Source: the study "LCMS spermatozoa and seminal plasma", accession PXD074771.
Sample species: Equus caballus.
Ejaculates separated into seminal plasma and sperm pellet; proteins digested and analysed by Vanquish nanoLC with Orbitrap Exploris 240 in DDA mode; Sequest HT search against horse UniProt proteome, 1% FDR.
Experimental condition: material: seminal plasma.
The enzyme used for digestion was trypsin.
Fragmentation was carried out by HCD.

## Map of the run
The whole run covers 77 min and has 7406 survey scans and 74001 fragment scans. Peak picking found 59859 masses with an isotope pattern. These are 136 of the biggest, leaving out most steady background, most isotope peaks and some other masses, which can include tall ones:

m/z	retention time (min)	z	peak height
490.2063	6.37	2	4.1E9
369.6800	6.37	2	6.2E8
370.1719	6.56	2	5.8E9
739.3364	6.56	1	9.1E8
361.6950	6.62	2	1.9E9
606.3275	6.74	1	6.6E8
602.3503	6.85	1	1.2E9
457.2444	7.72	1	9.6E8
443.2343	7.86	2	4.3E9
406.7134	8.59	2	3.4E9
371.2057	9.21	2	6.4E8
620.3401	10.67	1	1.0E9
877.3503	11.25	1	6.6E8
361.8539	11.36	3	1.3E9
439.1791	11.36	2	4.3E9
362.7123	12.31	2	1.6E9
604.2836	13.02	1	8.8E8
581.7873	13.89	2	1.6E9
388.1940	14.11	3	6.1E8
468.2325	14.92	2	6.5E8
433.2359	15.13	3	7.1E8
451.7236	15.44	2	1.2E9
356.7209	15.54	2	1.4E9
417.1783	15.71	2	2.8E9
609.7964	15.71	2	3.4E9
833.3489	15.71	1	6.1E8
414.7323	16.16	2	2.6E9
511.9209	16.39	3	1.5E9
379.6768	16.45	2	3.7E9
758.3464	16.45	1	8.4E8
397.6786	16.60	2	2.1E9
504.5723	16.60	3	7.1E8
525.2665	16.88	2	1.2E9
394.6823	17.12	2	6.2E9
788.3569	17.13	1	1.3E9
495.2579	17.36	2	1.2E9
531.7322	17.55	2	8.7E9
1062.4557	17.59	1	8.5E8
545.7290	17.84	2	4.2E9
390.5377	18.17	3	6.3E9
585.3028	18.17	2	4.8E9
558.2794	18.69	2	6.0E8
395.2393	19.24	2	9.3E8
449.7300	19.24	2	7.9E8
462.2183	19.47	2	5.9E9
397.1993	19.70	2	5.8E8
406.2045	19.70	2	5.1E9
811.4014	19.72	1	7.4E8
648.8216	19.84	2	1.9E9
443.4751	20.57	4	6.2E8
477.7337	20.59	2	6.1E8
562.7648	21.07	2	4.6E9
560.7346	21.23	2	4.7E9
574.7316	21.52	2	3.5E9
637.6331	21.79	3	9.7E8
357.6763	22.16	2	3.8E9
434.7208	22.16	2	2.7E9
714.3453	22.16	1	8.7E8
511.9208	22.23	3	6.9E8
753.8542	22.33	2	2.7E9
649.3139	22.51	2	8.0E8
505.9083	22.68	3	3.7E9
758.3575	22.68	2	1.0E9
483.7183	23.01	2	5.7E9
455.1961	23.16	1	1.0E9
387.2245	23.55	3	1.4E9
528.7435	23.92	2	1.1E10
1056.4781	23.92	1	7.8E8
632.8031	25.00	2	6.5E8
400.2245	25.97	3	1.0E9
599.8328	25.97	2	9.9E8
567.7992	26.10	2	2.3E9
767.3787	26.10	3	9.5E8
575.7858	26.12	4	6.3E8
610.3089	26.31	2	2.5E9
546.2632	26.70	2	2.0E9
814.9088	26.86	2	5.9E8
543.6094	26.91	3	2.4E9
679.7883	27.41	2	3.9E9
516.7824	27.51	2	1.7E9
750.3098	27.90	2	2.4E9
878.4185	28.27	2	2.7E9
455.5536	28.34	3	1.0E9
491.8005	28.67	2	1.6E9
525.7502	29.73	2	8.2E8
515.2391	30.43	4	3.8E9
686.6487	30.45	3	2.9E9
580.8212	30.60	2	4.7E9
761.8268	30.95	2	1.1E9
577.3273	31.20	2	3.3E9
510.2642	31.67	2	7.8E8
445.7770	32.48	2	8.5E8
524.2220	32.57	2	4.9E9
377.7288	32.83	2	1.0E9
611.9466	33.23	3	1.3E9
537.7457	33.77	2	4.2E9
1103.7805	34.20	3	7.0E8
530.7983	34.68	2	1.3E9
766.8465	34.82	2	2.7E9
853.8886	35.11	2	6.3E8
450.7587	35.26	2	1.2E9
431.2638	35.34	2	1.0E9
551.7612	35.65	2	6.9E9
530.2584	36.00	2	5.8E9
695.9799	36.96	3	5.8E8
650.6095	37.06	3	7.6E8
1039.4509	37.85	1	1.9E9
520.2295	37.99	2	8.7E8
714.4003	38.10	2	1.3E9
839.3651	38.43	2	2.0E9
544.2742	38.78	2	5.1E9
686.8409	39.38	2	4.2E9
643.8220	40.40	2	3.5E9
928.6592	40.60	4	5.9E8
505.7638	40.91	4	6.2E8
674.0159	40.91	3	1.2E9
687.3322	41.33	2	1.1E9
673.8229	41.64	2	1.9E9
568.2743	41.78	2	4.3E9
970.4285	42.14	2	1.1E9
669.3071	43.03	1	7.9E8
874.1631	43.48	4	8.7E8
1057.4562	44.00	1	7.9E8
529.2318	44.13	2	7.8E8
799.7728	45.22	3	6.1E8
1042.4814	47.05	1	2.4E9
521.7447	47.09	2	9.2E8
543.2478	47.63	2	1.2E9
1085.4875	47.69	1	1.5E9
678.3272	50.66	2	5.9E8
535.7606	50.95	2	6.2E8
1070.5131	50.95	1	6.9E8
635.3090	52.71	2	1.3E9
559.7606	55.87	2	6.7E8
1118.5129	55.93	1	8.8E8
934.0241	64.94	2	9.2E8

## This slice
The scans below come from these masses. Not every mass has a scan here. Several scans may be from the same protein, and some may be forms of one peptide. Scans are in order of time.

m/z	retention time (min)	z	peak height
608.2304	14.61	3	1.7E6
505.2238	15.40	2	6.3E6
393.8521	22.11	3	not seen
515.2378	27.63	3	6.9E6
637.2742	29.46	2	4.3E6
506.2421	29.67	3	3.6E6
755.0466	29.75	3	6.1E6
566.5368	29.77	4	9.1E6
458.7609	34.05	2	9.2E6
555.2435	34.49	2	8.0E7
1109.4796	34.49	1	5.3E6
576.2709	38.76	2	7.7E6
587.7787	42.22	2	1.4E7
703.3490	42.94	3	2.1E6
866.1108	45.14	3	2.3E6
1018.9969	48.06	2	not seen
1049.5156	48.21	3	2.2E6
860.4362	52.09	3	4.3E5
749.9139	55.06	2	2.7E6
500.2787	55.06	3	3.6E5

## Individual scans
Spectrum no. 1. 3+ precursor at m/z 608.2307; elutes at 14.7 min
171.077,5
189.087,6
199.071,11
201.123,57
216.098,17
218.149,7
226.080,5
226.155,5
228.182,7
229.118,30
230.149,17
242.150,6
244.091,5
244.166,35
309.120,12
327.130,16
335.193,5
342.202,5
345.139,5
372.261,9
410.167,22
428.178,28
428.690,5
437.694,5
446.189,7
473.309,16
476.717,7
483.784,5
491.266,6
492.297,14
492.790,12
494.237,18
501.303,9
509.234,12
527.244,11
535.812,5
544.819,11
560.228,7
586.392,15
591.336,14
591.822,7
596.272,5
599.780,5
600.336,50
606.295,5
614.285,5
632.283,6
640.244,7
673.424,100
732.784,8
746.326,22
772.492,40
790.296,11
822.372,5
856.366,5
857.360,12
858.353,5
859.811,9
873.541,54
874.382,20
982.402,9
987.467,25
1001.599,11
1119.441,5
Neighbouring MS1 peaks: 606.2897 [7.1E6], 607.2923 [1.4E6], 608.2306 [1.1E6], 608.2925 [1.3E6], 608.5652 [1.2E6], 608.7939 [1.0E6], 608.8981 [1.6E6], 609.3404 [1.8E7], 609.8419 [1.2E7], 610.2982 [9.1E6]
Best hit: NEDNAC(cam)HC(cam)SEDC(cam)LAK
Confidence in the match: 0.99
Protein: Autotaxin (ENPP2, A0A3Q2HYR4)
Annotated peaks: 201.123 y2-NH3, 216.098 a2, 218.149 y2, 226.080 b2-H2O, 244.091 b2, 491.266 y4, 560.228 y9^2+, 606.295 y5, 640.244 y10^2+, 732.784 y12^2+, 790.296 y13^2+, 822.372 y7, 982.402 y8, 1119.441 y9
Another precursor seems to contribute: DILQNC(cam)HTSK/2 at m/z 608.29, with 229.118 b2, 335.193 y3, 342.202 b3, 632.283 y5, 746.326 y6, 874.382 y7, 987.467 y8

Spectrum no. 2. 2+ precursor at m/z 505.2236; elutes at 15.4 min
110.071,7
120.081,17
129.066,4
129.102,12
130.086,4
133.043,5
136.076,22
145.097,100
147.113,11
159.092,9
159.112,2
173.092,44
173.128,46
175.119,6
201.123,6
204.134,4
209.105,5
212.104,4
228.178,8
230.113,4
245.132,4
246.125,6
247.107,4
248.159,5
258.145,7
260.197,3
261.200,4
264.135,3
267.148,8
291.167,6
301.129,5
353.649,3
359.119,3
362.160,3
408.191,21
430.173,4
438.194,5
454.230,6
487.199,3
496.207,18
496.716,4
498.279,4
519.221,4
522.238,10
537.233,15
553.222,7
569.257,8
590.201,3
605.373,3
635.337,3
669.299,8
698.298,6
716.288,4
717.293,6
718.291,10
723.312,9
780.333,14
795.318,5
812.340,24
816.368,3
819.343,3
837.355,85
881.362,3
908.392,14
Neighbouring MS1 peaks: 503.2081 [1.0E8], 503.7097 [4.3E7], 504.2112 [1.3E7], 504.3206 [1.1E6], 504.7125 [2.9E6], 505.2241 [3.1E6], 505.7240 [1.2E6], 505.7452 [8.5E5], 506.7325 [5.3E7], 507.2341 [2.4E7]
Best hit: TAGGWEC(cam)TK
Confidence in the match: 0.99
Protein: Autotaxin (ENPP2, A0A3Q2HYR4)
Annotated peaks: 129.066 AG internal, 129.102 y1-H2O, 130.086 y1-NH3, 133.043 Imm-C(cam), 145.097 a2, 147.113 y1, 159.092 Imm-W, 173.092 b2, 212.104 b3-H2O, 230.113 b3, 248.159 y2, 301.129 GGW internal, 353.649 y5-NH3^2+, 362.160 y5^2+, 408.191 y3, 430.173 GGWE internal, 496.716 parent-NH3^2+, 519.221 y4-H2O, 537.233 y4, 723.312 y5, 780.333 y6, 819.343 y7-H2O, 837.355 y7, 908.392 y8

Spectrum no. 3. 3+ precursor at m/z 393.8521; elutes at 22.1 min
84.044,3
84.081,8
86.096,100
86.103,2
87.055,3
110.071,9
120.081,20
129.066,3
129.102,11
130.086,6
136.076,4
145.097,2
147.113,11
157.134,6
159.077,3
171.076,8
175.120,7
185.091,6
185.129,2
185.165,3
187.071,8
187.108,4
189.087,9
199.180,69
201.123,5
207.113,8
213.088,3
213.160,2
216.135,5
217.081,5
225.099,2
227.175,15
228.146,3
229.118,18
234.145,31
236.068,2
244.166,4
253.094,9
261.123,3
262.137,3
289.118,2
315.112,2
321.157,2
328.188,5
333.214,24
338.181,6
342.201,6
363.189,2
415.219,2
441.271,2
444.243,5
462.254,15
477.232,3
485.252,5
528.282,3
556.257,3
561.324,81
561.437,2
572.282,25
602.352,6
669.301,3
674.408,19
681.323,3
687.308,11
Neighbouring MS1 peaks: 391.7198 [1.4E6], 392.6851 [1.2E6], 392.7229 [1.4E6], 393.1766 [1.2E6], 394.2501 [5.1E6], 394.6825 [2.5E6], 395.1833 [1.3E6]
Best hit: VDHFGFNTDK
Confidence in the match: 0.90
Protein: Lysosomal Pro-X carboxypeptidase (PRCP, F6UJZ8)
Annotated peaks: 84.081 Imm-K-NH3, 87.055 Imm-N, 110.071 Imm-H, 120.081 Imm-F, 129.102 y1-H2O, 130.086 y1-NH3, 147.113 y1, 187.108 a2, 262.137 y2, 363.189 y3, 477.232 y4, 556.257 b5, 681.323 y6

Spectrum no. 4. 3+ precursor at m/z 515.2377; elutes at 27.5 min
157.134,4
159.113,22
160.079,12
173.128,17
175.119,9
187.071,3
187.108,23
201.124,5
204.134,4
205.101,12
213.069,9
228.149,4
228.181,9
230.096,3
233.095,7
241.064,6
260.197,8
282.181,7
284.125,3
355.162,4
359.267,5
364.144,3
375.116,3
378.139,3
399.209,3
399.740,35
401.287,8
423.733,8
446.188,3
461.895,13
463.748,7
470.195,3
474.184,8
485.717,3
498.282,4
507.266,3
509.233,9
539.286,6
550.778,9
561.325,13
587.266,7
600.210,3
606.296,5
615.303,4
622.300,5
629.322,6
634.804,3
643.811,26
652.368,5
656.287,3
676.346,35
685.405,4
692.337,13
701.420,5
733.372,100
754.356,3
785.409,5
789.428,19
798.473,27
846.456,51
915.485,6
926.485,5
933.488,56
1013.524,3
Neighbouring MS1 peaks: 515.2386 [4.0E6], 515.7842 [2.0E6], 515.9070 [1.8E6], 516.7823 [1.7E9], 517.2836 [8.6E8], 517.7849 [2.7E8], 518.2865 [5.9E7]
Best hit: C(cam)PGESSHIC(cam)DLIR
Confidence in the match: 0.99
Protein: Palmitoyl-protein thioesterase 1 (PPT1, A0A3Q2HPS3)
Annotated peaks: 175.119 y1, 230.096 a2, 284.125 PGE internal, 378.139 b7^2+, 401.287 y3, 461.895 y12^3+, 463.748 y7^2+, 507.266 y8^2+, 509.233 parent-H2O^3+, 550.778 y9^2+, 600.210 b6-H2O, 606.296 y10-H2O^2+, 615.303 y10^2+, 634.804 y11-H2O^2+, 643.811 y11^2+, 676.346 y5, 692.337 y12^2+, 789.428 y6, 926.485 y7, 1013.524 y8
Another precursor seems to contribute: LAQSNGWGVMVSHR/3 at m/z 514.59, with 399.209 y3, 498.282 y4, 629.322 y5, 785.409 y7

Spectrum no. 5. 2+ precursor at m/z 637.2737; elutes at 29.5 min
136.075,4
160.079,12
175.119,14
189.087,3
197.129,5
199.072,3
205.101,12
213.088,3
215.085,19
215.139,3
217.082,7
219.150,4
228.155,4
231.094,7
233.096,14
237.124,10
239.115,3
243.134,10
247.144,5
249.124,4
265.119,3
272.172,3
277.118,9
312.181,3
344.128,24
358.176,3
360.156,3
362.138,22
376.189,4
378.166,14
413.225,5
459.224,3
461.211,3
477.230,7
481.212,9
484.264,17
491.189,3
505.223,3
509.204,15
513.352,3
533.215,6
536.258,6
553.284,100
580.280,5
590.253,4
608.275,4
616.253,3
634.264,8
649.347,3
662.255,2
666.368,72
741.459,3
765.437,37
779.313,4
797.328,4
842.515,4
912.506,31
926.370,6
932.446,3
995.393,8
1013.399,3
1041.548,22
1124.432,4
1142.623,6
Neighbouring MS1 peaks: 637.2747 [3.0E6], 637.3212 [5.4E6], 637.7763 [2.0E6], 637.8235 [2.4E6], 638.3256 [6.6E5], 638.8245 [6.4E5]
Best hit: TYMHTYESEI
Confidence in the match: 0.90
Protein: Autotaxin (ENPP2, A0A3Q2HYR4)
Annotated peaks: 136.075 Imm-Y, 237.124 a2, 243.134 y2-H2O, 265.119 b2, 505.223 y8^2+, 533.215 b4, 616.253 b5-H2O, 634.264 b5, 779.313 b6-H2O, 797.328 b6, 926.370 b7, 995.393 b8-H2O, 1013.399 b8, 1124.432 b9-H2O

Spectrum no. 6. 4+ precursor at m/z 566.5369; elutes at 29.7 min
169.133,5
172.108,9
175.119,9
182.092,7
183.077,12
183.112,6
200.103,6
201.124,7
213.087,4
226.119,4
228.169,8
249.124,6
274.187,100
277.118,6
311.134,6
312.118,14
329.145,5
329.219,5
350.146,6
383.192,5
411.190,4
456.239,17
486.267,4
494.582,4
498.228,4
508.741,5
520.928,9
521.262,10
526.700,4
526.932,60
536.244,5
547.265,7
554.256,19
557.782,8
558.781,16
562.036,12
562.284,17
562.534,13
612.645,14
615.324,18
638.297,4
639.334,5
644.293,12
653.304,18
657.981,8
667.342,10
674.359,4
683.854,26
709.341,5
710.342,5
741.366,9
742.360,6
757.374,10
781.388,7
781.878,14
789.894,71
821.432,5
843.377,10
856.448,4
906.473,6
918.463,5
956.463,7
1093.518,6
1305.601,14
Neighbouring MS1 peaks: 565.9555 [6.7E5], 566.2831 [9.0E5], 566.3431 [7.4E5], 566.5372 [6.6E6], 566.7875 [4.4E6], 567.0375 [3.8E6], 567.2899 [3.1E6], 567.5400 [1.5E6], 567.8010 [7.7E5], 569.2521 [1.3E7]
Best hit: QAEVSGIPDHLTNC(cam)VRPDVR
Confidence in the match: 0.99
Protein: Autotaxin (ENPP2, A0A3Q2HYR4)
Annotated peaks: 172.108 a2, 175.119 y1, 182.092 b2-H2O, 183.077 b2-NH3, 200.103 b2, 213.087 PD internal, 274.187 y2, 311.134 b3-H2O, 312.118 b3-NH3, 329.145 b3, 350.146 PDH internal, 383.192 GIPD internal, 411.190 b4-NH3, 456.239 y11^3+, 486.267 y4, 494.582 y12^3+, 508.741 b10-H2O^2+, 526.932 y13^3+, 554.256 b6-H2O, 558.781 y9^2+, 562.036 parent-H2O^4+, 562.284 parent-NH3^4+, 562.534 parent-NH3^4+ iso1, 612.645 y16^3+, 615.324 y10^2+, 667.342 b7-H2O, 683.854 y11^2+, 741.366 y12^2+, 781.388 y13-NH3^2+, 789.894 y13^2+, 918.463 y16^2+

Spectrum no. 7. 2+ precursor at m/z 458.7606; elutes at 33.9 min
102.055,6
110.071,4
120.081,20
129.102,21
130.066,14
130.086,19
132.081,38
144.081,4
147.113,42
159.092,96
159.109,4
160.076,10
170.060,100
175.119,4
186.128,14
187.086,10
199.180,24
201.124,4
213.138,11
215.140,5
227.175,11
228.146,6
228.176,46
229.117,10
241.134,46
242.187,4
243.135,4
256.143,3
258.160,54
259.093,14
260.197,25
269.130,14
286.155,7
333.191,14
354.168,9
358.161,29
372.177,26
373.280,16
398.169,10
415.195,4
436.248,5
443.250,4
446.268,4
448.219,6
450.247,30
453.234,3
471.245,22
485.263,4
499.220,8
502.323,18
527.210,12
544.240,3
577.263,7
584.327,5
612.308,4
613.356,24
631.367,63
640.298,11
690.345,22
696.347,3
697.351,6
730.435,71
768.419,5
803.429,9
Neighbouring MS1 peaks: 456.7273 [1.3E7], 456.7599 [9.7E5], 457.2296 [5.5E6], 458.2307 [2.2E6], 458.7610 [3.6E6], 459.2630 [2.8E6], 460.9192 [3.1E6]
Best hit: WVEELIK
Confidence in the match: 0.99
Protein: Autotaxin (ENPP2, A0A3Q2HYR4)
Annotated peaks: 102.055 Imm-E, 129.102 y1-H2O, 130.086 y1-NH3, 147.113 y1, 159.092 Imm-W, 199.180 LI-CO internal, 201.124 VE-CO internal, 215.140 EL-CO internal, 227.175 LI internal, 229.117 VE internal, 242.187 y2-H2O, 243.135 EL internal, 258.160 a2, 259.093 EE internal, 260.197 y2, 286.155 b2, 354.168 EEL-H2O internal, 358.161 VEE internal, 372.177 EEL internal, 373.280 y3, 415.195 b3, 450.247 parent-NH3^2+, 471.245 VEEL internal, 485.263 EELI internal, 502.323 y4, 544.240 b4, 613.356 y5-H2O, 631.367 y5, 730.435 y6

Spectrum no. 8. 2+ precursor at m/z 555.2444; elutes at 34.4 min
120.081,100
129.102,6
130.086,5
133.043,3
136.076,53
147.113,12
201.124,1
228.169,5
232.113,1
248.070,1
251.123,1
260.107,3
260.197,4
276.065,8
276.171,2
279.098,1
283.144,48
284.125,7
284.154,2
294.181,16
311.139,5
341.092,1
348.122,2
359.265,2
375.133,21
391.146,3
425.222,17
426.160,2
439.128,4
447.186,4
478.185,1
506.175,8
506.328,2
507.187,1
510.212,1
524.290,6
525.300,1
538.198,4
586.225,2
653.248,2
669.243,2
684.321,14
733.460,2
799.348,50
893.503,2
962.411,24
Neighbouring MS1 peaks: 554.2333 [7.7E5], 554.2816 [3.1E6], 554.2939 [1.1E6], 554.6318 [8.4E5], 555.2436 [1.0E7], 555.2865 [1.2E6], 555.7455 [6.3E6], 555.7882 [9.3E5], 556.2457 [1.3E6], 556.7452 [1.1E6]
Best hit: FYDC(cam)VMFK
Confidence in the match: 0.99
Protein: Binder of sperm protein homolog 1 (BSPH1, F7BI87)
Annotated peaks: 120.081 Imm-F, 129.102 y1-H2O, 130.086 y1-NH3, 133.043 Imm-C(cam), 136.076 Imm-Y, 147.113 y1, 232.113 C(cam)V-CO internal, 248.070 DC(cam)-CO internal, 260.107 C(cam)V internal, 276.065 DC(cam) internal, 276.171 y2-H2O, 279.098 YD internal, 283.144 a2, 294.181 y2, 311.139 b2, 375.133 DC(cam)V internal, 391.146 C(cam)VM internal, 425.222 y3, 439.128 YDC(cam) internal, 506.175 DC(cam)VM internal, 524.290 y4, 538.198 YDC(cam)V internal, 684.321 y5, 799.348 y6, 962.411 y7

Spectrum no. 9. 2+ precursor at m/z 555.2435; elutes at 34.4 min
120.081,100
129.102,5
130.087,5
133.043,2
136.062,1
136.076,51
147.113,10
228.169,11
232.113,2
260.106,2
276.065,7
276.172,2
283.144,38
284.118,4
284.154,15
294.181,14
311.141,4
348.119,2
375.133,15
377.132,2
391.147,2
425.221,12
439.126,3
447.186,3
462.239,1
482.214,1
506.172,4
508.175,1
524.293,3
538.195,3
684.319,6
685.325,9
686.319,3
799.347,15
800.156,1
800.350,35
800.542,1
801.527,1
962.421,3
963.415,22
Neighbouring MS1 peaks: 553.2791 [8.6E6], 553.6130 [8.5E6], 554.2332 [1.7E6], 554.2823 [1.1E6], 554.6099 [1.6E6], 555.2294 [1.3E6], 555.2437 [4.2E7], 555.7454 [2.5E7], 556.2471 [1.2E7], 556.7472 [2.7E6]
Same precursor as scan 8 and at about the same time. Shared peaks include scan 8's b2, y1, y2, y3, y4, y5, y6 and y7.
Best hit: FYDC(cam)VMFK
Confidence in the match: 0.99
Protein: Binder of sperm protein homolog 1 (BSPH1, F7BI87)
Annotated peaks: 120.081 Imm-F, 129.102 y1-H2O, 130.087 y1-NH3, 133.043 Imm-C(cam), 136.076 Imm-Y, 147.113 y1, 232.113 C(cam)V-CO internal, 260.106 C(cam)V internal, 276.065 DC(cam) internal, 276.172 y2-H2O, 283.144 a2, 294.181 y2, 311.141 b2, 375.133 DC(cam)V internal, 391.147 C(cam)VM internal, 425.221 y3, 439.126 YDC(cam) internal, 506.172 DC(cam)VM internal, 524.293 y4, 538.195 YDC(cam)V internal, 684.319 y5, 799.347 y6, 962.421 y7

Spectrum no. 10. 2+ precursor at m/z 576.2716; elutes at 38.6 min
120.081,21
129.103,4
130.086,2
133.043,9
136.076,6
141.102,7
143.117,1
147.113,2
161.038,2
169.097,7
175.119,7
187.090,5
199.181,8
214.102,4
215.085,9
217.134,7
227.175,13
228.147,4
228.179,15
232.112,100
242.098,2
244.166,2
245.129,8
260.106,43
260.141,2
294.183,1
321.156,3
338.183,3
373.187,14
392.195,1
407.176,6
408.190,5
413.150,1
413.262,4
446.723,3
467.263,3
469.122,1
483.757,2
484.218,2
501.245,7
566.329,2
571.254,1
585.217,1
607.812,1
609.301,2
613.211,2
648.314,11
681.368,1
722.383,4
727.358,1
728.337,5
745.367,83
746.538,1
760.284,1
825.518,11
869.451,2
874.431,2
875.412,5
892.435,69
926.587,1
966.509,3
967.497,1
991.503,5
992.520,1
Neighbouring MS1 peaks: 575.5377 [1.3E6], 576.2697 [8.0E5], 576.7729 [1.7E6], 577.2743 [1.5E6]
Best hit: C(cam)VFPFYYR
Confidence in the match: 0.99
Protein: Binder of sperm protein homolog 1 (BSPH1, F7BI87)
Annotated peaks: 120.081 Imm-F, 133.043 a1, 136.076 Imm-Y, 175.119 y1, 217.134 FP-CO internal, 232.112 a2, 242.098 b2-H2O, 245.129 FP internal, 260.106 b2, 321.156 y2-NH3, 338.183 y2, 373.187 y5^2+, 392.195 FPF internal, 407.176 b3, 408.190 PFY internal, 446.723 y6^2+, 484.218 y3-NH3, 501.245 y3, 571.254 PFYY internal, 648.314 y4, 728.337 y5-NH3, 745.367 y5, 875.412 y6-NH3, 892.435 y6, 991.503 y7

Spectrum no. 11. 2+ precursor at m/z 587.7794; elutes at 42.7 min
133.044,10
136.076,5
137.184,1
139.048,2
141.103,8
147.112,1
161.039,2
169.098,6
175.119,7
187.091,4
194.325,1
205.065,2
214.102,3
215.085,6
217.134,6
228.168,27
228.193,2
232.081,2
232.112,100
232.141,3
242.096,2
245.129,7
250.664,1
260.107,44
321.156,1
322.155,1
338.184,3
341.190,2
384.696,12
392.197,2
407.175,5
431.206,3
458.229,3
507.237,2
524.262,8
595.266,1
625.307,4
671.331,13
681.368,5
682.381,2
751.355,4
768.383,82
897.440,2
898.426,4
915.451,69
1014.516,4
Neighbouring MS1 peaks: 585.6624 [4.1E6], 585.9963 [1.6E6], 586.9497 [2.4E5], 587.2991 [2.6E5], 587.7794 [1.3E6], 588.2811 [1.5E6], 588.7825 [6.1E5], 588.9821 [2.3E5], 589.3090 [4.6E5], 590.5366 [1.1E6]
Best hit: C(cam)VFPFWYR
Confidence in the match: 0.99
Protein: Binder of sperm protein homolog 1 (BSPH1, F7BI87)
Annotated peaks: 133.044 a1, 136.076 Imm-Y, 175.119 y1, 217.134 FP-CO internal, 232.112 a2, 242.096 b2-H2O, 245.129 FP internal, 260.107 b2, 321.156 y2-NH3, 338.184 y2, 384.696 y5^2+, 392.197 FPF internal, 407.175 b3, 431.206 PFW internal, 458.229 y6^2+, 507.237 y3-NH3, 524.262 y3, 671.331 y4, 751.355 y5-NH3, 768.383 y5, 898.426 y6-NH3, 915.451 y6, 1014.516 y7

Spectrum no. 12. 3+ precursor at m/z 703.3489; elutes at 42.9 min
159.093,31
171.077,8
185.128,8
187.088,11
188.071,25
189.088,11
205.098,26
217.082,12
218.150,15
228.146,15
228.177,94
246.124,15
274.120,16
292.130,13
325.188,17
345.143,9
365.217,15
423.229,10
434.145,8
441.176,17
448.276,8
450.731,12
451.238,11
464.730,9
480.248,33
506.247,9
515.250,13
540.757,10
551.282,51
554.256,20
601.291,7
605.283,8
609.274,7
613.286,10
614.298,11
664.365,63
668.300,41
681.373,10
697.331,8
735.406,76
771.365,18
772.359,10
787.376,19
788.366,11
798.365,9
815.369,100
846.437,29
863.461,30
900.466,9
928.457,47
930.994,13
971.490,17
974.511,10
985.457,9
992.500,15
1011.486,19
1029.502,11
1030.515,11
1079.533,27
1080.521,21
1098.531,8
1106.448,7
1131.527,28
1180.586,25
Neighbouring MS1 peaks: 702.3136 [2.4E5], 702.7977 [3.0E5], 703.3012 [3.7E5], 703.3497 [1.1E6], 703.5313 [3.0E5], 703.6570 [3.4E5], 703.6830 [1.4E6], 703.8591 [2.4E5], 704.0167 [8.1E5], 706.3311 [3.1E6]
Best hit: DSTHLNFLTSEQALADFAK
Confidence in the match: 0.99
Protein: Lysosomal Pro-X carboxypeptidase (PRCP, F6UJZ8)
Annotated peaks: 171.077 ST-H2O internal, 185.128 AL internal, 189.088 ST internal, 217.082 SE internal, 218.150 y2, 345.143 SEQ internal, 365.217 y3, 423.229 y8-H2O^2+, 441.176 b4, 464.730 b8^2+, 480.248 y4, 506.247 b9-H2O^2+, 515.250 b9^2+, 551.282 y5, 554.256 b5, 664.365 y6, 668.300 b6, 735.406 y7, 787.376 a7, 815.369 b7, 846.437 y8-NH3, 863.461 y8, 928.457 b8, 992.500 y9, 1011.486 b9-H2O, 1029.502 b9, 1079.533 y10, 1098.531 b10-H2O, 1180.586 y11

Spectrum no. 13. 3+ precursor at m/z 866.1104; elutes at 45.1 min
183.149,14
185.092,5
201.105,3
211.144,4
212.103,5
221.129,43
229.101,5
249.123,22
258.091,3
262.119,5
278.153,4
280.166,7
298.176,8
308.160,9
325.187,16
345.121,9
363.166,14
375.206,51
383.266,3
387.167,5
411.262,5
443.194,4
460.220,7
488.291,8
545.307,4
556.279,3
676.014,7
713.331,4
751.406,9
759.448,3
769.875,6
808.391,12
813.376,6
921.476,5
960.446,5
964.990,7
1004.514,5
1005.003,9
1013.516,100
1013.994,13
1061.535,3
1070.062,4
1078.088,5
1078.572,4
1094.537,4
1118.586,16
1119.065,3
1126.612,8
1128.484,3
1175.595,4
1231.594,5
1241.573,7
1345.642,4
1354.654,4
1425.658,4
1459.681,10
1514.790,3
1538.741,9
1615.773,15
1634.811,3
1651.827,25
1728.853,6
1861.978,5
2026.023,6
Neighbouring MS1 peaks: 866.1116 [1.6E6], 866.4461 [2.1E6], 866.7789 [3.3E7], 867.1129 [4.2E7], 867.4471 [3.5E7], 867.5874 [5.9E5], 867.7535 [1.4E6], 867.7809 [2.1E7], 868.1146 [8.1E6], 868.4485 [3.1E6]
Best hit: C(cam)PSPPMVSLITFGGQHQGIFGLPR
Confidence in the match: 0.60
Other possibilities: another sequence or form (0.40)
Protein: Palmitoyl-protein thioesterase 1 (PPT1, A0A3Q2HPS3), if the peptide is right
Annotated peaks: 258.091 b2, 345.121 b3, 751.406 y21^3+, 759.448 y7, 1078.088 y20^2+, 1126.612 y21^2+, 1514.790 y14
Another precursor seems to contribute: TFNPIPSIIGVNNHEC(cam)GFLLPMK/3 at m/z 866.78, with 249.123 b2, 278.153 y2, 363.166 b3, 375.206 y3, 460.220 b4, 488.291 y4, 1094.537 y9, 1231.594 y10, 1345.642 y11, 1459.681 y12, 1615.773 y14, 1728.853 y15, 2026.023 y18

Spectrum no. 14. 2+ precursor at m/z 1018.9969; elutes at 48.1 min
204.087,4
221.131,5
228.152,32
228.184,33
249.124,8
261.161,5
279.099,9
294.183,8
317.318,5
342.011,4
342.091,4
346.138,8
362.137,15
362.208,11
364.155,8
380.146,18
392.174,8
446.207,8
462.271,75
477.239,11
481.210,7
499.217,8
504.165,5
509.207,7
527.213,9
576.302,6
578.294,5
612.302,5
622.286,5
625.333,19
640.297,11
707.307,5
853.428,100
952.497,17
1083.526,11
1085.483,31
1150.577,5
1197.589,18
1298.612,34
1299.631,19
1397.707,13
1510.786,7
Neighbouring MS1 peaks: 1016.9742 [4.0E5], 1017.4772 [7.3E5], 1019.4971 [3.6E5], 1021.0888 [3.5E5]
Best hit: YDTFLVTNMVPMYPAFK
Confidence in the match: 0.99
Protein: Autotaxin (ENPP2, A0A3Q2HYR4)
Annotated peaks: 221.131 TF-CO internal, 249.124 TF internal, 261.161 FL internal, 279.099 b2, 294.183 y2, 362.137 b3-H2O, 362.208 TFL internal, 380.146 b3, 446.207 VTNM internal, 462.271 y4, 499.217 a4, 509.207 b4-H2O, 527.213 b4, 612.302 a5, 622.286 b5-H2O, 625.333 y5, 640.297 b5, 853.428 y7, 952.497 y8, 1083.526 y9, 1085.483 b9, 1197.589 y10, 1298.612 y11, 1397.707 y12, 1510.786 y13

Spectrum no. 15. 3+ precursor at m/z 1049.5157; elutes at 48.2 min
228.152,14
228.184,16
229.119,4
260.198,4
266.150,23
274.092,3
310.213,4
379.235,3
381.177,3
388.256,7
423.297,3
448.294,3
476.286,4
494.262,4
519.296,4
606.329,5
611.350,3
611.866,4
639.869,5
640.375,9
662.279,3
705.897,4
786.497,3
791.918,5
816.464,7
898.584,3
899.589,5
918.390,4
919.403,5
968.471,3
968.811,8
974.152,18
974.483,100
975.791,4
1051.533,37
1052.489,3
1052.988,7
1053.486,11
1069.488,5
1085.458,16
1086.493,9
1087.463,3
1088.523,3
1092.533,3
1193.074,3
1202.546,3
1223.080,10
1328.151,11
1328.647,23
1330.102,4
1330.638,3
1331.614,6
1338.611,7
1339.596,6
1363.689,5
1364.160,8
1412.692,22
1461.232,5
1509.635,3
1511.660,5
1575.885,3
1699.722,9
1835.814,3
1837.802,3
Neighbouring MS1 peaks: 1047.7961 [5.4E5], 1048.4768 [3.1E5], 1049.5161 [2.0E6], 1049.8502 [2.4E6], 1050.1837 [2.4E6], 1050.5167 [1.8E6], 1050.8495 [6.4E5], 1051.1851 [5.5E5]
Best hit: LDPPAPLPLVIWHGMGDSC(cam)C(cam)NPLSMGAIK
Confidence in the match: 0.90
Protein: Palmitoyl-protein thioesterase 1 (PPT1, A0A3Q2HPS3)
Annotated peaks: 229.119 b2, 260.198 y2, 388.256 y4, 494.262 b5, 519.296 y5, 606.329 y6, 816.464 y8

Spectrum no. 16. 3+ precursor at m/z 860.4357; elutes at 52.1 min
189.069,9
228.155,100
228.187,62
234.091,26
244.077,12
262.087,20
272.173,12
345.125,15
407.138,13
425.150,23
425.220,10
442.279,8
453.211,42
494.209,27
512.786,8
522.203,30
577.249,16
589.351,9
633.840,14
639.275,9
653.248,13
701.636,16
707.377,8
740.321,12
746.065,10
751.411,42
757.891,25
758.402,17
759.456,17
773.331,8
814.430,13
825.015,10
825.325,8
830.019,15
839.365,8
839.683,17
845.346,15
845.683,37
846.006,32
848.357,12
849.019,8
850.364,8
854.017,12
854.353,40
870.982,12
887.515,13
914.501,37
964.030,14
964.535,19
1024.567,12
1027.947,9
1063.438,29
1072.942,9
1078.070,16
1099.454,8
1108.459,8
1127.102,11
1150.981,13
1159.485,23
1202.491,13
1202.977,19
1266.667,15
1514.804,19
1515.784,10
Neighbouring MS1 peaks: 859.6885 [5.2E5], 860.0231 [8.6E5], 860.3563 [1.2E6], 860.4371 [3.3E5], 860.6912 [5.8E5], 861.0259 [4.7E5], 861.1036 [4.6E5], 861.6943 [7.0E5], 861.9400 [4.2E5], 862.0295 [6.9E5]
Best hit: C(pyrocam)PSPPMVSLITFGGQHQGIFGLPR
Confidence in the match: 0.70
Other possibilities: another sequence or form (0.30)
Protein: Palmitoyl-protein thioesterase 1 (PPT1, A0A3Q2HPS3), if the peptide is right
Annotated peaks: 272.173 y2, 407.138 b4-H2O, 425.150 b4, 425.220 PPMV internal, 442.279 y4, 494.209 a5, 512.786 y9^2+, 522.203 b5, 589.351 y5, 633.840 y12^2+, 653.248 b6, 707.377 y13^2+, 751.411 y21^3+, 757.891 y14^2+, 759.456 y7, 814.430 y15^2+, 870.982 y16^2+, 887.515 y8, 914.501 y17^2+, 964.030 y18^2+, 964.535 y18^2+ iso1, 1024.567 y9, 1078.070 y20^2+, 1266.667 y12, 1514.804 y14

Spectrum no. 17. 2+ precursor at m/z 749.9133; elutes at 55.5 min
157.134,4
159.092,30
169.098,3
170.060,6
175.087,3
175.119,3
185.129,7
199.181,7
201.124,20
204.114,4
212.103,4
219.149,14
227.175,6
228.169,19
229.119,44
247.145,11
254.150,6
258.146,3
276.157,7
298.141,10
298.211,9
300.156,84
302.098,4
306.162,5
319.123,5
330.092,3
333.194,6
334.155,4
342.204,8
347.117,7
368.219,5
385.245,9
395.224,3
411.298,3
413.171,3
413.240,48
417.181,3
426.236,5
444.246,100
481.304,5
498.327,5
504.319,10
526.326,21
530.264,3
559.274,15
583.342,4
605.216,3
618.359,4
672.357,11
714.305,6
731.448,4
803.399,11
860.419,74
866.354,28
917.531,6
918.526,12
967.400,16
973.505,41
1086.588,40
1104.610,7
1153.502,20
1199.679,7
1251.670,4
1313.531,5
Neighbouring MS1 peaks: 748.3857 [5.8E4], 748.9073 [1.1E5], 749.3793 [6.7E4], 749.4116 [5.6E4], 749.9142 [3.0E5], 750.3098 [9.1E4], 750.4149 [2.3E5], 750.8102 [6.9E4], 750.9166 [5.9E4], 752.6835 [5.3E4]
Best hit: DLAILLGMLDPAEK
Confidence in the match: 0.99
Protein: Peroxiredoxin-6 (PRDX6, F7AXI9)
Annotated peaks: 157.134 LA-CO internal, 169.098 PA internal, 185.129 LA internal, 199.181 IL-CO internal, 201.124 a2, 227.175 IL internal, 229.119 b2, 258.146 y2-H2O, 276.157 y2, 298.141 PAE internal, 298.211 LAI internal, 300.156 b3, 385.245 a4, 411.298 LAIL internal, 413.171 DPAE internal, 413.240 b4, 417.181 GMLD internal, 426.236 y4-H2O, 444.246 y4, 498.327 a5, 526.326 b5, 559.274 y5, 672.357 y6, 803.399 y7, 860.419 y8, 973.505 y9, 1086.588 y10, 1199.679 y11

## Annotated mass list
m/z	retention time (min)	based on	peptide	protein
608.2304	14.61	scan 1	NEDNAC(cam)HC(cam)SEDC(cam)LAK	ENPP2
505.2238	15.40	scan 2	TAGGWEC(cam)TK	ENPP2
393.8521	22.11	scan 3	VDHFGFNTDK	PRCP
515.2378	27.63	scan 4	C(cam)PGESSHIC(cam)DLIR	PPT1
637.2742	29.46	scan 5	TYMHTYESEI	ENPP2
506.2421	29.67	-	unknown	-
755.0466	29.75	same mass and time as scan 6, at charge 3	QAEVSGIPDHLTNC(cam)VRPDVR	ENPP2
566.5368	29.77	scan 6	QAEVSGIPDHLTNC(cam)VRPDVR	ENPP2
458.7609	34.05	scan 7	WVEELIK	ENPP2
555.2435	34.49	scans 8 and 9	FYDC(cam)VMFK	BSPH1
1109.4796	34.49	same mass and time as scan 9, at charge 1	FYDC(cam)VMFK	BSPH1
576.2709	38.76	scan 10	C(cam)VFPFYYR	BSPH1
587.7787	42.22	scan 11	C(cam)VFPFWYR	BSPH1
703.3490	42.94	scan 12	DSTHLNFLTSEQALADFAK	PRCP
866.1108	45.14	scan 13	C(cam)PSPPMVSLITFGGQHQGIFGLPR (uncertain)	PPT1, if the peptide is right
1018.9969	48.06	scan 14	YDTFLVTNMVPMYPAFK	ENPP2
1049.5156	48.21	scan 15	LDPPAPLPLVIWHGMGDSC(cam)C(cam)NPLSMGAIK	PPT1
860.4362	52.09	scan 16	C(pyrocam)PSPPMVSLITFGGQHQGIFGLPR (uncertain)	PPT1, if the peptide is right
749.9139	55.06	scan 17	DLAILLGMLDPAEK	PRDX6
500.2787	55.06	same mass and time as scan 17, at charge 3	DLAILLGMLDPAEK	PRDX6

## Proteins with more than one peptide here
- Scans 1, 2, 5, 6, 7 and 14: 6 peptides of Autotaxin (ENPP2, A0A3Q2HYR4). These scans cover residues 168-176, 184-198, 787-806, 842-858, 963-969 and 1002-1011 of its 1011 residues.
- Scans 3 and 12: 2 peptides of Lysosomal Pro-X carboxypeptidase (PRCP, F6UJZ8). These scans cover residues 57-66 and 138-156 of its 497 residues.
- Scans 4 and 15: 2 peptides of Palmitoyl-protein thioesterase 1 (PPT1, A0A3Q2HPS3). These scans cover residues 27-55 and 152-164 of its 306 residues. Scans 13 and 16 may belong here too.
- Scans 8, 9, 10 and 11: 3 peptides of Binder of sperm protein homolog 1 (BSPH1, F7BI87). These scans cover residues 38-45, 49-56 and 83-90 of its 125 residues.